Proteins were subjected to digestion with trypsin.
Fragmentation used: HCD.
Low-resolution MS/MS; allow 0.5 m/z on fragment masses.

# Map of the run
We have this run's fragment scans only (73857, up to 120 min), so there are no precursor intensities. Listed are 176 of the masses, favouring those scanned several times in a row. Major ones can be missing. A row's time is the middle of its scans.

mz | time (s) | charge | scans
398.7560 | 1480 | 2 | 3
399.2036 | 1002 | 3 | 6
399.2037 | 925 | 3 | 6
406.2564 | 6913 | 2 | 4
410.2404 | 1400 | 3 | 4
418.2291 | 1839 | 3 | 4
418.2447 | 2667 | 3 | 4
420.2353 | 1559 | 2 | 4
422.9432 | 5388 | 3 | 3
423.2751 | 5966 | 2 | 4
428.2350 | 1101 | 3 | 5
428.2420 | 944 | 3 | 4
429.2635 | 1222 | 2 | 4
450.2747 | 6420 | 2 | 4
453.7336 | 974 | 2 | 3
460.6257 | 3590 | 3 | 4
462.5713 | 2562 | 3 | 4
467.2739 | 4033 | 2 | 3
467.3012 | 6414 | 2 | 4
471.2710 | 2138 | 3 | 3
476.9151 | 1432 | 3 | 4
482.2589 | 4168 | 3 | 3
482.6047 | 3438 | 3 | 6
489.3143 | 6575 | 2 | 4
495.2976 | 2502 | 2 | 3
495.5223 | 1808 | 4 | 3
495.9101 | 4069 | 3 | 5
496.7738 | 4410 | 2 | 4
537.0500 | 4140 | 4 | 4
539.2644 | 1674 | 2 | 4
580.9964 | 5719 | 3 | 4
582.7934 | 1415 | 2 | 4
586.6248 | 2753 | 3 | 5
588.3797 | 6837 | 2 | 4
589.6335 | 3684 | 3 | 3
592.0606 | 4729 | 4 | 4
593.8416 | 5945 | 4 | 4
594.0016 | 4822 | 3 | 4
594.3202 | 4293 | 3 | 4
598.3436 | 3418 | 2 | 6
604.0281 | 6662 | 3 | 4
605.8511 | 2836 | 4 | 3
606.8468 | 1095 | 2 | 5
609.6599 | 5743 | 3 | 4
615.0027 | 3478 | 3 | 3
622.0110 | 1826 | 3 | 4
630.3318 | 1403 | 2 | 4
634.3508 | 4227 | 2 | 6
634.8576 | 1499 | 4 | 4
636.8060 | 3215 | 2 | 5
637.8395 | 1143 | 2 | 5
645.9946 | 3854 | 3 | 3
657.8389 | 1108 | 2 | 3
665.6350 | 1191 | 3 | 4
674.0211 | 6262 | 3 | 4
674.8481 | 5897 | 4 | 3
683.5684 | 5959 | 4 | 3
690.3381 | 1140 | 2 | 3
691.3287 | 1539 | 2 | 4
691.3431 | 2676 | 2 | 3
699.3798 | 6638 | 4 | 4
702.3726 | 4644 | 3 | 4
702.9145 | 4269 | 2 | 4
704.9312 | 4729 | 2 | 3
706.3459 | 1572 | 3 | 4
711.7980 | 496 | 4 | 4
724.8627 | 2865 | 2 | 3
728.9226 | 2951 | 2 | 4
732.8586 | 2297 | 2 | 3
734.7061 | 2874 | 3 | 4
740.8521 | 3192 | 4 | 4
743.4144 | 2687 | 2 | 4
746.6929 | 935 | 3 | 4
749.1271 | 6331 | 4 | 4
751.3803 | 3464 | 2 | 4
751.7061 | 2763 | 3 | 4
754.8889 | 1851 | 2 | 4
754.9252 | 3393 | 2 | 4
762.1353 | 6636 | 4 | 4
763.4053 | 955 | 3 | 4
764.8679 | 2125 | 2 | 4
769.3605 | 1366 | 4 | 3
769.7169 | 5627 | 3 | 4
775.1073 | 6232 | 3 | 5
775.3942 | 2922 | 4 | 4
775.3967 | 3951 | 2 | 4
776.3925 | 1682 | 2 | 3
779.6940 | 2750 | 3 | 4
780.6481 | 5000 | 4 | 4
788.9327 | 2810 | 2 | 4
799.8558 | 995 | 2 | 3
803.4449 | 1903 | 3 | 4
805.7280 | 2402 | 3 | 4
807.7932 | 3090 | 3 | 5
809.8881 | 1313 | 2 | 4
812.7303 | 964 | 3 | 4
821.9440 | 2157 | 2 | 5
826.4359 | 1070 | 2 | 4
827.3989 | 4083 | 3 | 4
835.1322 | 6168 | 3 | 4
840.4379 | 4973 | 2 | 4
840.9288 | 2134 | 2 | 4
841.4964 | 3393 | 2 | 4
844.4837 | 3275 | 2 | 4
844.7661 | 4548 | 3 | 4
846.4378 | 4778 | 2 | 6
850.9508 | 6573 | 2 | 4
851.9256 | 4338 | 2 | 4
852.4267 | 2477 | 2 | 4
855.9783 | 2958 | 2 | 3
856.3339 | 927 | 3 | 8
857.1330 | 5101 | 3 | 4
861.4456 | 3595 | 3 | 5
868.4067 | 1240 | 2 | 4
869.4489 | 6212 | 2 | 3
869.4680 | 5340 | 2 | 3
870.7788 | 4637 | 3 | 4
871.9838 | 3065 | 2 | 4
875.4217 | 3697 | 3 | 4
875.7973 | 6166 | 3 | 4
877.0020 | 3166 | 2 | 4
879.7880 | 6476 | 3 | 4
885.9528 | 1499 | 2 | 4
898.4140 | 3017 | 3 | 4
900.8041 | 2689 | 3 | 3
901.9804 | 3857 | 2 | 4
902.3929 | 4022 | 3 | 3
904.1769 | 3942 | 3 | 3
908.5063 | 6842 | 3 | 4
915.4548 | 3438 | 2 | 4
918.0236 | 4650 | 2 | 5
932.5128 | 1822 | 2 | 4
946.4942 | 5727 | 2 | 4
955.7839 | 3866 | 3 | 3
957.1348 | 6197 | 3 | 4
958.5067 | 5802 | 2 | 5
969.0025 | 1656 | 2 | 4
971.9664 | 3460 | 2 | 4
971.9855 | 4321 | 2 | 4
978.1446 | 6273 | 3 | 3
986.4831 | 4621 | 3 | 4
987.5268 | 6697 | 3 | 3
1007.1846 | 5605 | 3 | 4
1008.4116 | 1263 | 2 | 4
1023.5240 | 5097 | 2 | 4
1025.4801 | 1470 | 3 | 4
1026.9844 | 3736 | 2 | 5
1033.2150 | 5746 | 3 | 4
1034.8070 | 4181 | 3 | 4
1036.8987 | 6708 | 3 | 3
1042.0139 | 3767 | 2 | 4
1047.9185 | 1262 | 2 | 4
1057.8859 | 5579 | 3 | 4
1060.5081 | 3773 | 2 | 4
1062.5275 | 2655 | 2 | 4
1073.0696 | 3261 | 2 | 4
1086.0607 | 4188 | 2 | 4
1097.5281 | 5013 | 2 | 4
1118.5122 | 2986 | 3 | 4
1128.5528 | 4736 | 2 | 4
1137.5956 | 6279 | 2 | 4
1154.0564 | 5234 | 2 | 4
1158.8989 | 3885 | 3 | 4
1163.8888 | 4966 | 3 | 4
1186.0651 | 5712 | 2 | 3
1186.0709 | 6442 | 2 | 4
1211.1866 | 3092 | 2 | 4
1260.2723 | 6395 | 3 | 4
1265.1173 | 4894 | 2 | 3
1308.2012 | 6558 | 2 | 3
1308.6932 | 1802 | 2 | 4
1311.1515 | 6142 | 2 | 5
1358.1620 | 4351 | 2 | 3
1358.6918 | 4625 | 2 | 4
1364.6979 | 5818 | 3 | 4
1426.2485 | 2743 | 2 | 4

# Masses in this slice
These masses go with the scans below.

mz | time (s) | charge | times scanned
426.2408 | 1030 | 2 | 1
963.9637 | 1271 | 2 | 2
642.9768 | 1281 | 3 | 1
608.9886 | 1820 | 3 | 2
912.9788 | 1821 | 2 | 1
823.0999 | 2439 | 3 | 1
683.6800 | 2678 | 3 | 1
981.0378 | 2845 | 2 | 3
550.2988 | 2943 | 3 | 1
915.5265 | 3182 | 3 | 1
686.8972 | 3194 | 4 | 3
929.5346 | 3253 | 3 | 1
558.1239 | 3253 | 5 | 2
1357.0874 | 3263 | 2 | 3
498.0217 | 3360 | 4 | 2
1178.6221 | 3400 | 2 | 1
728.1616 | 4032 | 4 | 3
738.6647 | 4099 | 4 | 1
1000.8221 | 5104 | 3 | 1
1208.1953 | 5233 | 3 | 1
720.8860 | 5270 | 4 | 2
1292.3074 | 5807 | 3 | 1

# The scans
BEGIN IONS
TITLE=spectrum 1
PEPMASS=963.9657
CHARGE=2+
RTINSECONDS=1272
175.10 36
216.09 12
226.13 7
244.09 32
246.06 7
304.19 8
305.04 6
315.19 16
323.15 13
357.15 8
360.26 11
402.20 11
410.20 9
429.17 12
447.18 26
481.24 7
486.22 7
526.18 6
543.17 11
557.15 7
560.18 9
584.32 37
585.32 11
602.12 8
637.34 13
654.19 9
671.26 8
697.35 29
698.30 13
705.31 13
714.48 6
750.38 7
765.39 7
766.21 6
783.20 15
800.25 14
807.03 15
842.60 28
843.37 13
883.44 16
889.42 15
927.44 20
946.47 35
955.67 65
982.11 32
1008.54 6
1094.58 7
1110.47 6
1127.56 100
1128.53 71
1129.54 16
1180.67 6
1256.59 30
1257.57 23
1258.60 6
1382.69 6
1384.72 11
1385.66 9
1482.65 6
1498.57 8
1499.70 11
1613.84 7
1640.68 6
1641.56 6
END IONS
Fragment assignments: 1127.56 [y9] | 1128.53 [y9 isotope] | 584.32 [y5] | 175.10 [y1] | 244.09 [b2] | 1256.59 [y10] | 697.35 [y6] | 842.60 [y14^2] | 447.18 [y4] | 1257.57 [y10 isotope] | 315.19 [b3] | 883.44 [y7] | 807.03 [y13^2] | 783.20 [b7-NH3] | 800.25 [b7] | 698.30 [y6 isotope] | 216.09 [a2] | 429.17 [b4] | 543.17 [b5] | 1384.72 [y11] | 360.26 [y3] | 585.32 [y5 isotope] | 654.19 [b6-NH3] | 1385.66 [y11 isotope] | 671.26 [b6] | 1498.57 [y12] | 226.13 [b2-H2O] | 526.18 [b5-NH3] | 1110.47 [y9-NH3]
Suggested sequence: NEANNQEPFWLHSGKR (0.99)

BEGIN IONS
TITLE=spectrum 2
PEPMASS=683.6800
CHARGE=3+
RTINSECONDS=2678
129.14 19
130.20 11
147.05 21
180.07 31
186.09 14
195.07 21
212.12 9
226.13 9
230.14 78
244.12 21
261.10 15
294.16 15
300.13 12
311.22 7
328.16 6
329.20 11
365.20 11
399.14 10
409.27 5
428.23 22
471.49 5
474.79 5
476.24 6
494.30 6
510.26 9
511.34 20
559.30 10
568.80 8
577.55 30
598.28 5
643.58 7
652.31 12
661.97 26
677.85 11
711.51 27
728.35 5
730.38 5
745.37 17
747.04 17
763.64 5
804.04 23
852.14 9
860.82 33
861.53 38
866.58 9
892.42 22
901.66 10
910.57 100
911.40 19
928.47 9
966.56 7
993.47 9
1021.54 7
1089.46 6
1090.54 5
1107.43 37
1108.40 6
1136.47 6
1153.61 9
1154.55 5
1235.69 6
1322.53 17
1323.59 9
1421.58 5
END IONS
Fragment assignments: no assignments
Suggested sequence: no confident match

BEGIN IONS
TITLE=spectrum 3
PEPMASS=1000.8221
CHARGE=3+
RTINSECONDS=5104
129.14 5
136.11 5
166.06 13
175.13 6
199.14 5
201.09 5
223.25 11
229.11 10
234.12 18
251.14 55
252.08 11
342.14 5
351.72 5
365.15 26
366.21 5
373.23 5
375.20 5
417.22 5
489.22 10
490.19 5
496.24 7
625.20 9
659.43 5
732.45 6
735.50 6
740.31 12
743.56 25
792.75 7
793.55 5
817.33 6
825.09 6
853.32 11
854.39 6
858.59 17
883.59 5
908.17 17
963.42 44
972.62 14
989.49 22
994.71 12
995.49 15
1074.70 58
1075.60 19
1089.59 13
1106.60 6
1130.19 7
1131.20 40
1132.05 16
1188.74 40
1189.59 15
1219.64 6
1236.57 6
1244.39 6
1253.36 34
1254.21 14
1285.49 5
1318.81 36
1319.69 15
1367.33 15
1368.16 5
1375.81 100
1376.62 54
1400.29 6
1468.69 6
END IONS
Fragment assignments: 1375.81 [y24^2] | 1074.70 [y19^2] | 251.14 [b2] | 963.42 [y25^3] | 1188.74 [y21^2] | 1131.20 [y20^2] | 1318.81 [y23^2] | 1253.36 [y22^2] | 365.15 [b3] | 908.17 [y16^2] | 858.59 [y15^2] | 972.62 [y17^2] | 740.31 [b6] | 994.71 [b17^2] | 853.32 [b7] | 223.25 [a2] | 625.20 [b5] | 496.24 [b4] | 854.39 [b7 isotope] | 175.13 [y1] | 735.50 [y13^2] | 342.14 [y3-H2O] | 366.21 [b3 isotope] | 1285.49 [b11] | 417.22 [y4]
Suggested sequence: LHNMEDLFGEVM(+15.99)VPTEEVVEIRGGQR (0.98)

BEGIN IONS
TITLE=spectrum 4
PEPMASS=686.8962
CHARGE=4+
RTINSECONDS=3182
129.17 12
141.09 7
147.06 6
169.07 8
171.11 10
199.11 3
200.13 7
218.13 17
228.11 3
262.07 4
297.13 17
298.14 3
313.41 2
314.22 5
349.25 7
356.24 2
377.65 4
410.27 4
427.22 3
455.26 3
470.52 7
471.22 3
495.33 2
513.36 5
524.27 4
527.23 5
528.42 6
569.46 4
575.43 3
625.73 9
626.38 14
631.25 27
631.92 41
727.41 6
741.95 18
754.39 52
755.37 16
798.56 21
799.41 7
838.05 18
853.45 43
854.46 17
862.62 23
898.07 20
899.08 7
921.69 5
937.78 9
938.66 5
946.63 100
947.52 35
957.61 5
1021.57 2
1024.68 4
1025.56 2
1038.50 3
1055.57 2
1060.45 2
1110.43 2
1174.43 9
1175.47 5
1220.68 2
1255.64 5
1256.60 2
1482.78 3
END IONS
Fragment assignments: 946.63 [y17^2] | 754.39 [b8] | 853.45 [b9] | 631.92 [b13^2] | 862.62 [y15^2] | 798.56 [y14^2] | 898.07 [y16^2] | 741.95 [y13^2] | 854.46 [b9 isotope] | 218.13 [y2] | 755.37 [b8 isotope] | 626.38 [b6] | 129.17 [y1-H2O] | 937.78 [y17-H2O^2] | 1174.43 [y22^2] | 349.25 [b7^2] | 147.06 [y1] | 528.42 [y9^2] | 513.36 [b5] | 1255.64 [y11] | 1024.68 [y19^2] | 377.65 [b8^2] | 427.22 [b9^2] | 228.11 [b2] | 1482.78 [y13] | 1038.50 [y9-NH3] | 1055.57 [y9] | 1256.60 [y11 isotope] | 1021.57 [b11]
Suggested sequence: KVVADIAGVPAQINIAEVRKPELDAK (0.99)

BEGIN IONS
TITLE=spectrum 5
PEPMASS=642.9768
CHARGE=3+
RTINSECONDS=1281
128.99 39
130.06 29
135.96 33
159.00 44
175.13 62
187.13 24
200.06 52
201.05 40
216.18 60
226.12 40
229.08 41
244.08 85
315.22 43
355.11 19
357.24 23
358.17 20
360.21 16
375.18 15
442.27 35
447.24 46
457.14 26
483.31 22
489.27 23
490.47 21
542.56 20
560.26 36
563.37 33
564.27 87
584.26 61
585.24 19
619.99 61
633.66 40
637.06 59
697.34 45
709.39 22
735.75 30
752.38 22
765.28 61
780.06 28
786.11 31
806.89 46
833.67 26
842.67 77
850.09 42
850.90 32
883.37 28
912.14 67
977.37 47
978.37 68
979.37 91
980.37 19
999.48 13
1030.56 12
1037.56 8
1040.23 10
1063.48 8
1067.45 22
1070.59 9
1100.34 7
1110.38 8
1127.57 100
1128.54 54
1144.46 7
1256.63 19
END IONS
The same neutral mass as scan 1, in a different charge state and at about the same time. Recurring here: that scan's y4, y5, y6, y7, y9, y10, y13^2 and y14^2.
Fragment assignments: 1127.57 [y9] | 564.27 [y9^2] | 244.08 [b2] | 842.67 [y14^2] | 175.13 [y1] | 584.26 [y5] | 216.18 [a2] | 637.06 [precursor-H2O^3] | 1128.54 [y9 isotope] | 447.24 [y4] | 806.89 [y13^2] | 697.34 [y6] | 159.00 [imm W] | 315.22 [b3] | 442.27 [y7^2] | 883.37 [y7] | 585.24 [y5 isotope] | 1256.63 [y10] | 360.21 [y3] | 1030.56 [y8]
Suggested sequence: NEANNQEPFWLHSGKR (0.99)

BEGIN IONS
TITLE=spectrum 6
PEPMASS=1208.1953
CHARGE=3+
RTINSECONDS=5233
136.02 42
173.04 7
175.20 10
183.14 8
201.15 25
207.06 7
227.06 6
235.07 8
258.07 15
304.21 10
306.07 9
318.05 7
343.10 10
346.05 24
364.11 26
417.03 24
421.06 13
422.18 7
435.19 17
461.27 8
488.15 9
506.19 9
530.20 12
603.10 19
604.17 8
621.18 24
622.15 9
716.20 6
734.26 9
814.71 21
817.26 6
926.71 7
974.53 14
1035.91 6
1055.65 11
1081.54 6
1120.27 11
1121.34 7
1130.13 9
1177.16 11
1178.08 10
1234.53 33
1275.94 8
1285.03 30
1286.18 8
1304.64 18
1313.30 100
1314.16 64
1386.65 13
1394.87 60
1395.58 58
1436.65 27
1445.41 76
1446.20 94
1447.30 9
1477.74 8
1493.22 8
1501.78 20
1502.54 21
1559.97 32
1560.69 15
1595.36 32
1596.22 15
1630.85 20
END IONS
Fragment assignments: 1313.30 [y22^2] | 1445.41 [y24^2] | 1394.87 [y23^2 or b24^2] | 136.02 [imm Y] | 1234.53 [y20^2] | 1285.03 [y21^2] | 364.11 [b3] | 201.15 [b2] | 417.03 [b4-H2O] | 346.05 [b3-H2O] | 621.18 [b6] | 814.71 [y13^2] | 1501.78 [y25^2] | 603.10 [b6-H2O] | 435.19 [b4] | 530.20 [y4] | 1055.65 [y17^2 or b10] | 1120.27 [y18^2] | 1177.16 [y19^2] | 304.21 [y2] | 175.20 [y1] | 488.15 [b5-H2O] | 622.15 [b6 isotope] | 734.26 [b7] | 506.19 [b5] | 183.14 [b2-H2O] | 604.17 [b6-H2O isotope] | 173.04 [a2] | 716.20 [b7-H2O]
Suggested sequence: EAYAADITYGTNNEYGFDYLRDNMAFSPEER (0.99)

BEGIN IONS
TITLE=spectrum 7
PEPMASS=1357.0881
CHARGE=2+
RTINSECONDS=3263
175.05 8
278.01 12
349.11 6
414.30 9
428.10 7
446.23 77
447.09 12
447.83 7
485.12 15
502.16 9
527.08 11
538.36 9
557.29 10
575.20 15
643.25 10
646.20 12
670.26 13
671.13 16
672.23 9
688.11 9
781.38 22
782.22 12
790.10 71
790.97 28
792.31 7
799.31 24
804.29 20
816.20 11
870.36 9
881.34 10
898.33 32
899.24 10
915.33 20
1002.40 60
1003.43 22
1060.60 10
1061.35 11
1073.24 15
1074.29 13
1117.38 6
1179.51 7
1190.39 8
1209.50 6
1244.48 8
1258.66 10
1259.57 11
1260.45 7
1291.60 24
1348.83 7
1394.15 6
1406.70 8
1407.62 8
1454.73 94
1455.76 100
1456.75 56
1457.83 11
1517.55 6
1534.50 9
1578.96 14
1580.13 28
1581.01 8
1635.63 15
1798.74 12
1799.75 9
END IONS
Fragment assignments: 446.23 [y4] | 1002.40 [y10] | 898.33 [b8-NH3] | 799.31 [b7-NH3] | 1291.60 [y13] | 1003.43 [y10 isotope] | 804.29 [y8] | 915.33 [b8] | 671.13 [b6-NH3] | 485.12 [b5-NH3] | 1635.63 [y16] | 575.20 [y5] | 670.26 [b6-H2O] | 646.20 [y6] | 447.09 [y4 isotope] | 278.01 [y2] | 1798.74 [y17] | 816.20 [b7] | 1061.35 [b9-NH3] | 557.29 [y5-H2O] | 899.24 [b8-NH3 isotope] | 502.16 [b5] | 1799.75 [y17 isotope] | 1534.50 [y15] | 672.23 [b6-NH3 isotope] | 688.11 [b6] | 1407.62 [y14 isotope] | 1406.70 [y14] | 428.10 [y4-H2O] | 1179.51 [b10] | 1517.55 [y15-NH3] | 349.11 [y3] | 1117.38 [y11]
Suggested sequence: TGDNNWQVYTQDSSDPTGTAEPAMK (0.99)

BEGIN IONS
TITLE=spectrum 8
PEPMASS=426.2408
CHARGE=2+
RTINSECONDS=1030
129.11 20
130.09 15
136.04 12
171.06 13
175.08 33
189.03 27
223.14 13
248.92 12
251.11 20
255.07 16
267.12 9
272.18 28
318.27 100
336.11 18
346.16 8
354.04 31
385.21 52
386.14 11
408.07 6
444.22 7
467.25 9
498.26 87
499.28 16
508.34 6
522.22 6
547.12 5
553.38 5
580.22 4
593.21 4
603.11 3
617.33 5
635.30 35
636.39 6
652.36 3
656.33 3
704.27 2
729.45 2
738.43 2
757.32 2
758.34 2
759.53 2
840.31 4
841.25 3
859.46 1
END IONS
Fragment assignments: 318.27 [y5^2] | 498.26 [y4] | 385.21 [y3] | 635.30 [y5] | 175.08 [y1] | 354.04 [b3] | 272.18 [y2] | 189.03 [a2] | 336.11 [b3-H2O] | 499.28 [y4 isotope] | 255.07 [y2-NH3] | 386.14 [y3 isotope] | 467.25 [b4] | 636.39 [y5 isotope] | 617.33 [y5-H2O] | 580.22 [b5]
Suggested sequence: SEHLLPR (0.99)

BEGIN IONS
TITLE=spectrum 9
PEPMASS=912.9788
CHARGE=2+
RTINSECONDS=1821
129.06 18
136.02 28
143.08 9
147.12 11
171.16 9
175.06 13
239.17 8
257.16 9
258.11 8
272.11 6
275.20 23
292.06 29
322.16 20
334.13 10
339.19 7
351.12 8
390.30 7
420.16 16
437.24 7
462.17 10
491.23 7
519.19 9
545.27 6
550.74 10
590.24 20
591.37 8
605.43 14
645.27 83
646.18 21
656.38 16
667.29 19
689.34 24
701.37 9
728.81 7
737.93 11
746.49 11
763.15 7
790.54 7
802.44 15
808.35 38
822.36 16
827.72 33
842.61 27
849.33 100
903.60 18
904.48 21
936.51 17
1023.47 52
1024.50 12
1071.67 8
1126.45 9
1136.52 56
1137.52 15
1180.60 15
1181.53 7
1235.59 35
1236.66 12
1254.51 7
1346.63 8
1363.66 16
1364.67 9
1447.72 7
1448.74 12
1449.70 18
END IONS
Fragment assignments: 645.27 [y7] | 1136.52 [y11] | 1023.47 [y10] | 808.35 [y8] | 1235.59 [y12] | 827.72 [y15^2] | 136.02 [imm Y] | 689.34 [b6] | 275.20 [y3] | 646.18 [y7 isotope] | 590.24 [b5] | 129.06 [y1-H2O] | 936.51 [y9] | 1363.66 [y13] | 1137.52 [y11 isotope] | 802.44 [b7] | 1180.60 [b10] | 1236.66 [y12 isotope] | 1024.50 [y10 isotope] | 147.12 [y1] | 746.49 [y14^2] | 462.17 [b4] | 334.13 [b3] | 1364.67 [y13 isotope] | 143.08 [a2] | 171.16 [b2] | 257.16 [y3-H2O] | 1346.63 [y13-NH3] | 591.37 [b5 isotope] | 390.30 [y4] | 491.23 [y5] | 1181.53 [b10 isotope]
Suggested sequence: AVYQQVISKYPGTDGAK (0.99)

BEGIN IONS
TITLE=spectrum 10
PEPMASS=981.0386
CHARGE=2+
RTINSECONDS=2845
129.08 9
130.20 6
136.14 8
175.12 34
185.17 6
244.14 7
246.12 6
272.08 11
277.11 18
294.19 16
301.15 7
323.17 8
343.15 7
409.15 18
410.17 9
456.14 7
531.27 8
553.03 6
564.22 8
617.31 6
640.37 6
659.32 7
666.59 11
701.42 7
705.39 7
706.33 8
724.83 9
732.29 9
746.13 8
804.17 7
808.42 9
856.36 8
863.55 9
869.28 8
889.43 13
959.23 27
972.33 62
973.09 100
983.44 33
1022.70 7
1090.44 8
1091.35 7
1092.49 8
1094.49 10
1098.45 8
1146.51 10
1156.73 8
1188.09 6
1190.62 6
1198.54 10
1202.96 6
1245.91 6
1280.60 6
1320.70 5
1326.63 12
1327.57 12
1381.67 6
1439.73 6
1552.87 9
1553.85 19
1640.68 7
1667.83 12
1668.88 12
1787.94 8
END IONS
Fragment assignments: 972.33 [precursor-H2O^2] | 175.12 [y1] | 983.44 [y10] | 409.15 [b3] | 277.11 [b2-NH3] | 294.19 [b2] | 1668.88 [y17 isotope] | 1667.83 [y17] | 1327.57 [y14 isotope] | 1326.63 [y14] | 666.59 [b13^2] | 1198.54 [y12] | 1146.51 [b11] | 1552.87 [y16] | 701.42 [y7] | 617.31 [b5-H2O] | 1439.73 [y15]
Suggested sequence: HRDLLGATNPANALAGTLR (0.99)

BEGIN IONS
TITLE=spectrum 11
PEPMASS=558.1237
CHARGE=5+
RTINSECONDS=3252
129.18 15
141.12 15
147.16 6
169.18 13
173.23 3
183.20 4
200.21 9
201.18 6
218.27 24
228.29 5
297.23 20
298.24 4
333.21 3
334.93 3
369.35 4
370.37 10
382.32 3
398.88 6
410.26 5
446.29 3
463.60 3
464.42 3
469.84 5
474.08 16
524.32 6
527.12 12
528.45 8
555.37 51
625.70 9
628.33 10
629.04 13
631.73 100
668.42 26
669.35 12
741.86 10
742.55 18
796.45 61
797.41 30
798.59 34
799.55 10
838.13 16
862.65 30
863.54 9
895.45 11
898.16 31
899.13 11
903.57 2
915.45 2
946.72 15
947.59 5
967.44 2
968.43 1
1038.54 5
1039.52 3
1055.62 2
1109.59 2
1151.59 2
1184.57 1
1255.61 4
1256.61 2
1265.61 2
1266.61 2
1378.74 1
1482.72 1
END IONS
Fragment assignments: 631.73 [y17^3] | 796.45 [b8] | 555.37 [b5] | 798.59 [y14^2] | 898.16 [y16^2] | 862.65 [y15^2] | 797.41 [b8 isotope] | 668.42 [b6] | 218.27 [y2] | 946.72 [y17^2] | 129.18 [y1-H2O] | 669.35 [b6 isotope] | 895.45 [b9] | 741.86 [y13^2] | 628.33 [y11^2] | 370.37 [b7^2] | 200.21 [y2-H2O] | 625.70 [y17-H2O^3 or y17-NH3^3] | 528.45 [y9^2] | 147.16 [y1] | 398.88 [b8^2] | 1038.54 [y9-NH3] | 1255.61 [y11] | 369.35 [b3] | 334.93 [b6^2] | 446.29 [y4] | 333.21 [y3] | 1039.52 [y9-NH3 isotope] | 1256.61 [y11 isotope] | 1055.62 [y9]
Suggested sequence: K(+42.01)VVADIAGVPAQINIAEVRKPELDAK (0.40); or (+42.01)-KVVADIAGVPAQINIAEVRKPELDAK (0.35)
The site of the modification is ambiguous.

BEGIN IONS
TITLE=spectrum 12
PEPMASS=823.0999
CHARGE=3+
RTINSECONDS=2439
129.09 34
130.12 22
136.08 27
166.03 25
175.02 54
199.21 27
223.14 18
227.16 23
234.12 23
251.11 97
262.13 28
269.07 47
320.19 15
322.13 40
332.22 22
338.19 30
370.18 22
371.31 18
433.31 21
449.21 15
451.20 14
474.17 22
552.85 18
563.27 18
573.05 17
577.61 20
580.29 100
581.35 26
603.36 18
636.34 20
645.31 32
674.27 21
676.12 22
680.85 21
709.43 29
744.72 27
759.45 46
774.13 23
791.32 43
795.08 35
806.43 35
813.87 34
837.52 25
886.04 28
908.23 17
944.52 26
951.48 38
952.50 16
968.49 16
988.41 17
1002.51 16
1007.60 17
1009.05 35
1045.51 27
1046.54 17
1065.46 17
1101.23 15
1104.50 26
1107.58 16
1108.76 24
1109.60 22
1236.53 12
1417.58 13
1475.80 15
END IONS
Fragment assignments: 580.29 [y5] | 251.11 [b2] | 269.07 [y2] | 951.48 [y9] | 1009.05 [y20^2] | 645.31 [b12^2] | 338.19 [b3] | 709.43 [b14^2] | 886.04 [b18-H2O^2] | 136.08 [imm Y] | 581.35 [y5 isotope] | 944.52 [b19^2] | 1104.50 [b9] | 837.52 [y8] | 370.18 [y3] | 680.85 [b13^2] | 433.31 [b4-H2O] | 636.34 [b12-H2O^2] | 552.85 [b9^2] | 223.14 [a2] | 563.27 [b17^3 or y5-NH3] | 1065.46 [y21^2] | 1107.58 [y11] | 952.50 [y9 isotope] | 320.19 [b3-H2O] | 451.20 [b4] | 1417.58 [b14]
Suggested sequence: LHSLPQHYQGAGAGVNGTVPLTHI (0.99)

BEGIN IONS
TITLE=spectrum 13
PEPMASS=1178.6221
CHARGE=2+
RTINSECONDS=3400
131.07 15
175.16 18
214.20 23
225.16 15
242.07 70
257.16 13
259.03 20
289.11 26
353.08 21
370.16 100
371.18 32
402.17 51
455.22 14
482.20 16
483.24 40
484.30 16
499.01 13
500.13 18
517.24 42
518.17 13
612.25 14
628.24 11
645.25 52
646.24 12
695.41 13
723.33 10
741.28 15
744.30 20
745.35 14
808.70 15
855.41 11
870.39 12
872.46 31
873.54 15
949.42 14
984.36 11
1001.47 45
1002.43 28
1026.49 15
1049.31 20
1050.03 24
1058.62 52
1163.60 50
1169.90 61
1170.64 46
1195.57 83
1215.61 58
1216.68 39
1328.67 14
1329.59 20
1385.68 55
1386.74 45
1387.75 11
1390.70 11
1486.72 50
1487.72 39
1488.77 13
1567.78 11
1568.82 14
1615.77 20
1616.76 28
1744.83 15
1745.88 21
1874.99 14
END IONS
Fragment assignments: 370.16 [b3] | 242.07 [b2] | 1169.90 [precursor-H2O^2] | 1215.61 [y10] | 1385.68 [y12] | 645.25 [y5] | 402.17 [y3] | 1486.72 [y13] | 1001.47 [y8] | 1386.74 [y12 isotope] | 517.24 [y4] | 483.24 [b4] | 1487.72 [y13 isotope] | 1216.68 [y10 isotope] | 371.18 [b3 isotope] | 872.46 [y7] | 1002.43 [y8 isotope] | 289.11 [y2] | 214.20 [a2] | 353.08 [b3-NH3] | 744.30 [y6] | 1615.77 [y14] | 175.16 [y1] | 500.13 [y4-NH3] | 484.30 [b4 isotope] | 225.16 [b2-NH3] | 1744.83 [y15] | 873.54 [y7 isotope] | 808.70 [y14^2] | 741.28 [b6] | 455.22 [a4] | 612.25 [b5] | 1328.67 [y11] | 518.17 [y4 isotope] | 870.39 [b7] | 646.24 [y5 isotope] | 984.36 [y8-NH3] | 628.24 [y5-NH3] | 855.41 [y7-NH3] | 723.33 [b6-H2O]
Suggested sequence: LQQIEEETGLTIEQVKDINR (0.99)

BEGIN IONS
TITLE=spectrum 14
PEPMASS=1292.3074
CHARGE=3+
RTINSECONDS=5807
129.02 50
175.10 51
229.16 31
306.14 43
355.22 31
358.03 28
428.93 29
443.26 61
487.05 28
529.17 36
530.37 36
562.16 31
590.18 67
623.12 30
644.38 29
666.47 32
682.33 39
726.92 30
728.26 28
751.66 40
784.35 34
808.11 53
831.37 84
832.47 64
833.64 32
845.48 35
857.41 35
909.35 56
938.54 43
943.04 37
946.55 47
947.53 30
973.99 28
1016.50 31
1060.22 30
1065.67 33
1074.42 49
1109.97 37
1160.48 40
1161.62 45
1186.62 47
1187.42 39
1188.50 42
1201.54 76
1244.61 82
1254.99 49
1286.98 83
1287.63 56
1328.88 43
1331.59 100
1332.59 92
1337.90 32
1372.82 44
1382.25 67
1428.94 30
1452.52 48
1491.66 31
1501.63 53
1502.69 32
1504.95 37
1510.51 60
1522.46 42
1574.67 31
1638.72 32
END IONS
Fragment assignments: 1331.59 [y12] | 1332.59 [y12 isotope] | 831.37 [y7] | 1244.61 [y11] | 1201.54 [b11] | 590.18 [y4] | 443.26 [y3] | 1501.63 [y14] | 175.10 [y1] | 1074.42 [y9] | 946.55 [y8] | 306.14 [y2] | 1160.48 [y22^2] | 857.41 [b7] | 1502.69 [y14 isotope] | 666.47 [y12^2] | 1337.90 [y26^2] | 1638.72 [y32^2] | 229.16 [b2] | 1574.67 [y31^2] | 1016.50 [y19^2] | 947.53 [y8 isotope] | 1428.94 [y28-H2O^2] | 428.93 [b7^2] | 644.38 [y18^3 or y5-NH3] | 728.26 [b6]
Suggested sequence: LDLEEKEGSLSPASVSSDTLSDLGISGLQDGLAFHMR (0.99)

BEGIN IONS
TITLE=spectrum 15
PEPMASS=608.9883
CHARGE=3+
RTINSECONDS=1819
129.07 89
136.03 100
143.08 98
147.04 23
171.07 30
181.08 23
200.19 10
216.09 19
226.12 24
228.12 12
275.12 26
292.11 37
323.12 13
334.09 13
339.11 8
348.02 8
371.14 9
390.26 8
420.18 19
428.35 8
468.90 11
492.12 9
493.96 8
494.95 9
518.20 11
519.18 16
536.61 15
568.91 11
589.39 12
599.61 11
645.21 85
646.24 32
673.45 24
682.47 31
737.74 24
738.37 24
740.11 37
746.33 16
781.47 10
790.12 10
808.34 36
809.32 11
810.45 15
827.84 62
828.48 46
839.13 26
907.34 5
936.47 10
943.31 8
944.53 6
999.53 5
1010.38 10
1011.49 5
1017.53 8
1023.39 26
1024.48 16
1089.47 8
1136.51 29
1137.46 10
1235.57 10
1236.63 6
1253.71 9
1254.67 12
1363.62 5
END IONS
Same neutral mass as scan 9, at another charge and at about the same time. The peaks in common include that scan's y8, y9, y10, y11, y12, y13, y14^2 and y15^2.
Fragment assignments: 136.03 [imm Y] | 143.08 [a2] | 129.07 [y1-H2O] | 645.21 [y7] | 827.84 [y15^2] | 808.34 [y8] | 646.24 [y7 isotope] | 682.47 [y13^2] | 171.07 [b2] | 1136.51 [y11] | 1023.39 [y10] | 275.12 [y3] | 673.45 [y13-H2O^2] | 147.04 [y1] | 1024.48 [y10 isotope] | 746.33 [y14^2] | 334.09 [b3] | 323.12 [y7^2] | 809.32 [y8 isotope] | 468.90 [y9^2] | 568.91 [y11^2] | 1137.46 [y11 isotope] | 1235.57 [y12] | 936.47 [y9] | 390.26 [y4] | 1017.53 [b9] | 1236.63 [y12 isotope] | 1363.62 [y13] | 999.53 [b9-H2O]
Suggested sequence: AVYQQVISKYPGTDGAK (0.99)

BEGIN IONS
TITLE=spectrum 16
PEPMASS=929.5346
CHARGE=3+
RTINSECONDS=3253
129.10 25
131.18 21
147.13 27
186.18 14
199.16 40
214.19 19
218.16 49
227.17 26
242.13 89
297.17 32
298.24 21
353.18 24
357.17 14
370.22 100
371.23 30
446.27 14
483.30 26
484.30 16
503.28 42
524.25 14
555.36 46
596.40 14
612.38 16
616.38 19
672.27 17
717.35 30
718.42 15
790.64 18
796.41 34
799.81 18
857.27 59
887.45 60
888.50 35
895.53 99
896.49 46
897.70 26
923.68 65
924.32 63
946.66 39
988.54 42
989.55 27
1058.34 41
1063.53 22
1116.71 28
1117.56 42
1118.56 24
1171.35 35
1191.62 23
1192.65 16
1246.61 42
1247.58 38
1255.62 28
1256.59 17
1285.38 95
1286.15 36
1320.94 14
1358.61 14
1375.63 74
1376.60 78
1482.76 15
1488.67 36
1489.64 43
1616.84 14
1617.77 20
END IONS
Fragment assignments: 370.22 [b7^2] | 895.53 [b9] | 1285.38 [b24^2] | 242.13 [a2] | 923.68 [precursor-H2O^3] | 857.27 [b24^3] | 218.16 [y2] | 555.36 [b5] | 896.49 [b9 isotope] | 1058.34 [b20^2] | 946.66 [y17^2] | 1171.35 [b22^2] | 796.41 [b8] | 1116.71 [y21^2] | 1255.62 [y11] | 147.13 [y1] | 129.10 [y1-H2O] | 1191.62 [b12] | 1063.53 [b11] | 672.27 [y6] | 1256.59 [y11 isotope] | 1192.65 [b12 isotope] | 1482.76 [y13] | 596.40 [b12^2] | 1320.94 [b25^2] | 446.27 [y4]
Suggested sequence: K(+42.01)VVADIAGVPAQINIAEVRKPELDAK (0.45); or (+42.01)-KVVADIAGVPAQINIAEVRKPELDAK (0.10)
The site of the modification is ambiguous.

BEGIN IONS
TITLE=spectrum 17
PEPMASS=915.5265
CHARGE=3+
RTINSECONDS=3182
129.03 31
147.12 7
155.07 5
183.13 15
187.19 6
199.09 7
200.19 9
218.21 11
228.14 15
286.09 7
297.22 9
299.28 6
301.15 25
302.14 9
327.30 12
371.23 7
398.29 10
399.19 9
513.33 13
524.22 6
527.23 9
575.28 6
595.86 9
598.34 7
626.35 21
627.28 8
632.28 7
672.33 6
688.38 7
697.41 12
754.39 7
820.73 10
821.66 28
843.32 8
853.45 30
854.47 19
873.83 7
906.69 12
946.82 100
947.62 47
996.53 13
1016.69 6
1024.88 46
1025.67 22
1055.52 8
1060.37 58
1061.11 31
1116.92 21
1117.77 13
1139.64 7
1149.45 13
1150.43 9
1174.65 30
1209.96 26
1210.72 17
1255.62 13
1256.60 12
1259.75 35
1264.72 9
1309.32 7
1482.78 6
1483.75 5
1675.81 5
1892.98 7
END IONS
The same neutral mass as scan 4, in a different charge state and at about the same time. Recurring here: scan 4's y1, y2, y9, y11, y13, y17^2, y19^2 and y22^2.
Fragment assignments: 946.82 [y17^2] | 1060.37 [y20^2] | 1024.88 [y19^2] | 129.03 [y1-H2O] | 853.45 [b9] | 1174.65 [y22^2] | 1209.96 [y23^2] | 626.35 [b6] | 1116.92 [y21^2] | 854.47 [b9 isotope] | 228.14 [b2] | 1255.62 [y11] | 513.33 [b5] | 996.53 [y18^2] | 697.41 [b7] | 327.30 [b3] | 1256.60 [y11 isotope] | 218.21 [y2] | 398.29 [b4] | 627.28 [b6 isotope] | 843.32 [b24^3] | 1055.52 [y9] | 598.34 [a6] | 754.39 [b8] | 632.28 [b13^2] | 147.12 [y1] | 672.33 [y6] | 1482.78 [y13] | 299.28 [a3] | 1483.75 [y13 isotope]
Suggested sequence: KVVADIAGVPAQINIAEVRKPELDAK (0.99)

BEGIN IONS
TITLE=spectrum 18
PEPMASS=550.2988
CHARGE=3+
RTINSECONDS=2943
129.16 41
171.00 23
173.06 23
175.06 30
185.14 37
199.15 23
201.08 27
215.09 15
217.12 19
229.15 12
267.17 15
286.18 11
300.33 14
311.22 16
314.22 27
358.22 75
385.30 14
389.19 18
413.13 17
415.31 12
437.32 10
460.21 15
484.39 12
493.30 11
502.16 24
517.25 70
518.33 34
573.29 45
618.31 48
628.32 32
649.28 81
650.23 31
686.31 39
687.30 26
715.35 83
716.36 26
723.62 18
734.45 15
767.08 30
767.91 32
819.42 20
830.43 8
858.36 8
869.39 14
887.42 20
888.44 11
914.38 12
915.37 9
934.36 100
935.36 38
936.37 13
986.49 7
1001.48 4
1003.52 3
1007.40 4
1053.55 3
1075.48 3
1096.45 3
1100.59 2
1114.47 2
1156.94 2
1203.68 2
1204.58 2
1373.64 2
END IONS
Fragment assignments: 934.36 [b8] | 715.35 [y7] | 649.28 [b5] | 358.22 [y7^2] | 517.25 [y5] | 618.31 [y6] | 935.36 [b8 isotope] | 650.23 [b5 isotope] | 175.06 [y1] | 716.36 [y7 isotope] | 887.42 [y9] | 819.42 [b7] | 389.19 [y3] | 267.17 [b2-NH3] | 460.21 [y4] | 869.39 [y9-H2O] | 888.44 [y9 isotope] | 830.43 [y8] | 1003.52 [a9] | 1373.64 [b13]
Suggested sequence: (+42.01)-IKYAMIGDPTGALTR (0.45); or IK(+42.01)YAMIGDPTGALTR (0.35)
The site of the modification is ambiguous.

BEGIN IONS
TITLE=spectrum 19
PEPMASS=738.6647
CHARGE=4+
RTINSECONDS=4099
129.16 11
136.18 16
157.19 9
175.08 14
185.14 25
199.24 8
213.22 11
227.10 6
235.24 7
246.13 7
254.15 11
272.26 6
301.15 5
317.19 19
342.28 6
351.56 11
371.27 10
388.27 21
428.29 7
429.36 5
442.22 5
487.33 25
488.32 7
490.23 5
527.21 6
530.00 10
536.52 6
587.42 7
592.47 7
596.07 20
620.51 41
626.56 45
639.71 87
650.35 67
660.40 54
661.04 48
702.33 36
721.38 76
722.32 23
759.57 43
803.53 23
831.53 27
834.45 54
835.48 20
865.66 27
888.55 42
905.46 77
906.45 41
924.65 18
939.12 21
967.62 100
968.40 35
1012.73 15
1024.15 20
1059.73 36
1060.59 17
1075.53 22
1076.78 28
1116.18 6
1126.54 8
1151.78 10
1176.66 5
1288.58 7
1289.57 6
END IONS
Fragment assignments: no assignments
Suggested sequence: unknown

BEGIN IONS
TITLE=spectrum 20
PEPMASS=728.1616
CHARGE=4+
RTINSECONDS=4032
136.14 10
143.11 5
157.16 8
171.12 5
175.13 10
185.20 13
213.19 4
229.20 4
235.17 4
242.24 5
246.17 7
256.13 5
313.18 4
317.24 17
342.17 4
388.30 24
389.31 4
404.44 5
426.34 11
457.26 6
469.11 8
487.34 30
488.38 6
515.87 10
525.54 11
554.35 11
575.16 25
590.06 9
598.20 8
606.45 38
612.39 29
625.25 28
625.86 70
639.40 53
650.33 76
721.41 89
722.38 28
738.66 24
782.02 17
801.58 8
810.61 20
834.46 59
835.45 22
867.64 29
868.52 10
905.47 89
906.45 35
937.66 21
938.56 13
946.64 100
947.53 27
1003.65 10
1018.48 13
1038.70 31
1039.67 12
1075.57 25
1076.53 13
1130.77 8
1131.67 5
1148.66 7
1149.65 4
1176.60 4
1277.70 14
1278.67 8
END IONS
Fragment assignments: 946.64 [b19^2] | 721.41 [y7] | 905.47 [y9] | 650.33 [y6] | 834.46 [y8] | 639.40 [b12^2] | 906.45 [y9 isotope] | 1038.70 [b21^2] | 487.34 [y5] | 867.64 [b17^2] | 612.39 [b18^3] | 722.38 [y7 isotope] | 1075.57 [y11] | 575.16 [b11^2] | 738.66 [b14^2] | 388.30 [y4] | 835.45 [y8 isotope] | 937.66 [b19-H2O^2] | 810.61 [b16^2] | 317.24 [y3] | 782.02 [b15^2] | 1277.70 [b12] | 1018.48 [y10] | 1076.53 [y11 isotope] | 426.34 [b4] | 525.54 [b10^2] | 554.35 [b5] | 136.14 [imm Y] | 175.13 [y1] | 1278.67 [b12 isotope] | 801.58 [b16-H2O^2] | 246.17 [y2] | 1148.66 [b11] | 488.38 [y5 isotope] | 404.44 [b8^2] | 313.18 [b3] | 1176.60 [y12] | 389.31 [y4 isotope] | 1149.65 [b11 isotope] | 229.20 [y2-NH3]
Suggested sequence: RGVLKPGVELVEPTSGNTGIALAYVAAAR (0.99)

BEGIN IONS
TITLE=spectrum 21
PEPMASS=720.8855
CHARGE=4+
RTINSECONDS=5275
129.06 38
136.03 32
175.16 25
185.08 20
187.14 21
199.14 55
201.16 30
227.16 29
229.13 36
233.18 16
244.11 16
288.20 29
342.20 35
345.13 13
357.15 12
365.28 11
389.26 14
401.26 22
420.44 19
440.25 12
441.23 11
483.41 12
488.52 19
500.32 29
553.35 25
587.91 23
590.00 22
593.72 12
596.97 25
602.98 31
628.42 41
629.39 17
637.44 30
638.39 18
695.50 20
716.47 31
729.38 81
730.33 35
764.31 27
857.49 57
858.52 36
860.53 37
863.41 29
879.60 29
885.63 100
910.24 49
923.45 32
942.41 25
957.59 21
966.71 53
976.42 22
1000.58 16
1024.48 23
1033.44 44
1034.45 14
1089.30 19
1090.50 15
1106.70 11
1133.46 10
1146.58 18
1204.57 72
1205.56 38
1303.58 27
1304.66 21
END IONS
Fragment assignments: 885.63 [y23^3] | 199.14 [a2] | 1033.44 [y9] | 129.06 [y1-H2O] | 342.20 [b3] | 923.45 [y24^3] | 716.47 [precursor-H2O^4] | 863.41 [b7] | 879.60 [y16-H2O^2 or y23-H2O^3] | 227.16 [b2] | 288.20 [y5^2] | 1303.58 [b23^2] | 596.97 [b10^2] | 553.35 [b9^2] | 976.42 [b8] | 695.50 [y12^2] | 1089.30 [b19^2] | 1146.58 [y10] | 1000.58 [y18-H2O^2] | 389.26 [y3] | 1034.45 [y9 isotope]
Suggested sequence: ILDDLRHLESVVTN(+0.98)KISEIEADLEK (0.80)

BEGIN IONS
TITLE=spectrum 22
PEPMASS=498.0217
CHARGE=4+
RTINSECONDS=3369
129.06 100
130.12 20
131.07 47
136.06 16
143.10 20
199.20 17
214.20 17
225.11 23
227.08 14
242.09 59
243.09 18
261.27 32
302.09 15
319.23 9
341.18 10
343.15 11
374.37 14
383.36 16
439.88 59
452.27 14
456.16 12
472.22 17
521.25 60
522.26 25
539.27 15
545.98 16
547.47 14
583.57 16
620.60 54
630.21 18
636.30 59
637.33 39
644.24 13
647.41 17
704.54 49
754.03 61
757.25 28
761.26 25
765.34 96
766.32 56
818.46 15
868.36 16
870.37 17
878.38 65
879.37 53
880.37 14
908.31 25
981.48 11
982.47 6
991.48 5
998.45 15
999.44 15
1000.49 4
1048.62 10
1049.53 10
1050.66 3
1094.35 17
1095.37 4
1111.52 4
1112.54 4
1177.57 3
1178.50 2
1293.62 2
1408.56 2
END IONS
Fragment assignments: 129.06 [y1-H2O] | 765.34 [y6] | 878.38 [y7] | 754.03 [y13^2] | 521.25 [y4] | 439.88 [y7^2] | 242.09 [b2] | 636.30 [y5] | 766.32 [y6 isotope] | 704.54 [y12^2] | 261.27 [y4^2] | 522.26 [y4 isotope] | 761.26 [b14-H2O^2] | 225.11 [b2-NH3] | 214.20 [a2] | 383.36 [y6^2] | 583.57 [y15^3] | 998.45 [b9] | 547.47 [b10-H2O^2] | 981.48 [b9-NH3] | 1048.62 [y9] | 982.47 [b9-NH3 isotope] | 991.48 [y8] | 1111.52 [b10] | 1177.57 [y10] | 1178.50 [y10 isotope]
Suggested sequence: LQIKVN(+0.98)DEGIIEDARFK (0.75)

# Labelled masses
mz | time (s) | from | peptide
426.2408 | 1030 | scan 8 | SEHLLPR
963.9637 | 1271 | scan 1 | NEANNQEPFWLHSGKR
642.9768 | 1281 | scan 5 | NEANNQEPFWLHSGKR
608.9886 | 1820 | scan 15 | AVYQQVISKYPGTDGAK
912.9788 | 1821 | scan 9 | AVYQQVISKYPGTDGAK
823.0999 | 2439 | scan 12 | LHSLPQHYQGAGAGVNGTVPLTHI
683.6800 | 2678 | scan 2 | unknown
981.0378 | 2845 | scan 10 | HRDLLGATNPANALAGTLR
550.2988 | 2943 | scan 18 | (+42.01)-IKYAMIGDPTGALTR (only a guess)
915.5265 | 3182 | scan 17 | KVVADIAGVPAQINIAEVRKPELDAK
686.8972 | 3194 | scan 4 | KVVADIAGVPAQINIAEVRKPELDAK
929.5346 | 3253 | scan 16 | K(+42.01)VVADIAGVPAQINIAEVRKPELDAK (only a guess)
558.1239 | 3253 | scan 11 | K(+42.01)VVADIAGVPAQINIAEVRKPELDAK (only a guess)
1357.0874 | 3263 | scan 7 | TGDNNWQVYTQDSSDPTGTAEPAMK
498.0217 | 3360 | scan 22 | LQIKVN(+0.98)DEGIIEDARFK (uncertain)
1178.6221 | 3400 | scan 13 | LQQIEEETGLTIEQVKDINR
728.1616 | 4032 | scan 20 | RGVLKPGVELVEPTSGNTGIALAYVAAAR
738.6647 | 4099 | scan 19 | unknown
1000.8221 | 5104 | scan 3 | LHNMEDLFGEVM(+15.99)VPTEEVVEIRGGQR
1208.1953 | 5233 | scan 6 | EAYAADITYGTNNEYGFDYLRDNMAFSPEER
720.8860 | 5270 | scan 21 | ILDDLRHLESVVTN(+0.98)KISEIEADLEK (uncertain)
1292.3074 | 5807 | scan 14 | LDLEEKEGSLSPASVSSDTLSDLGISGLQDGLAFHMR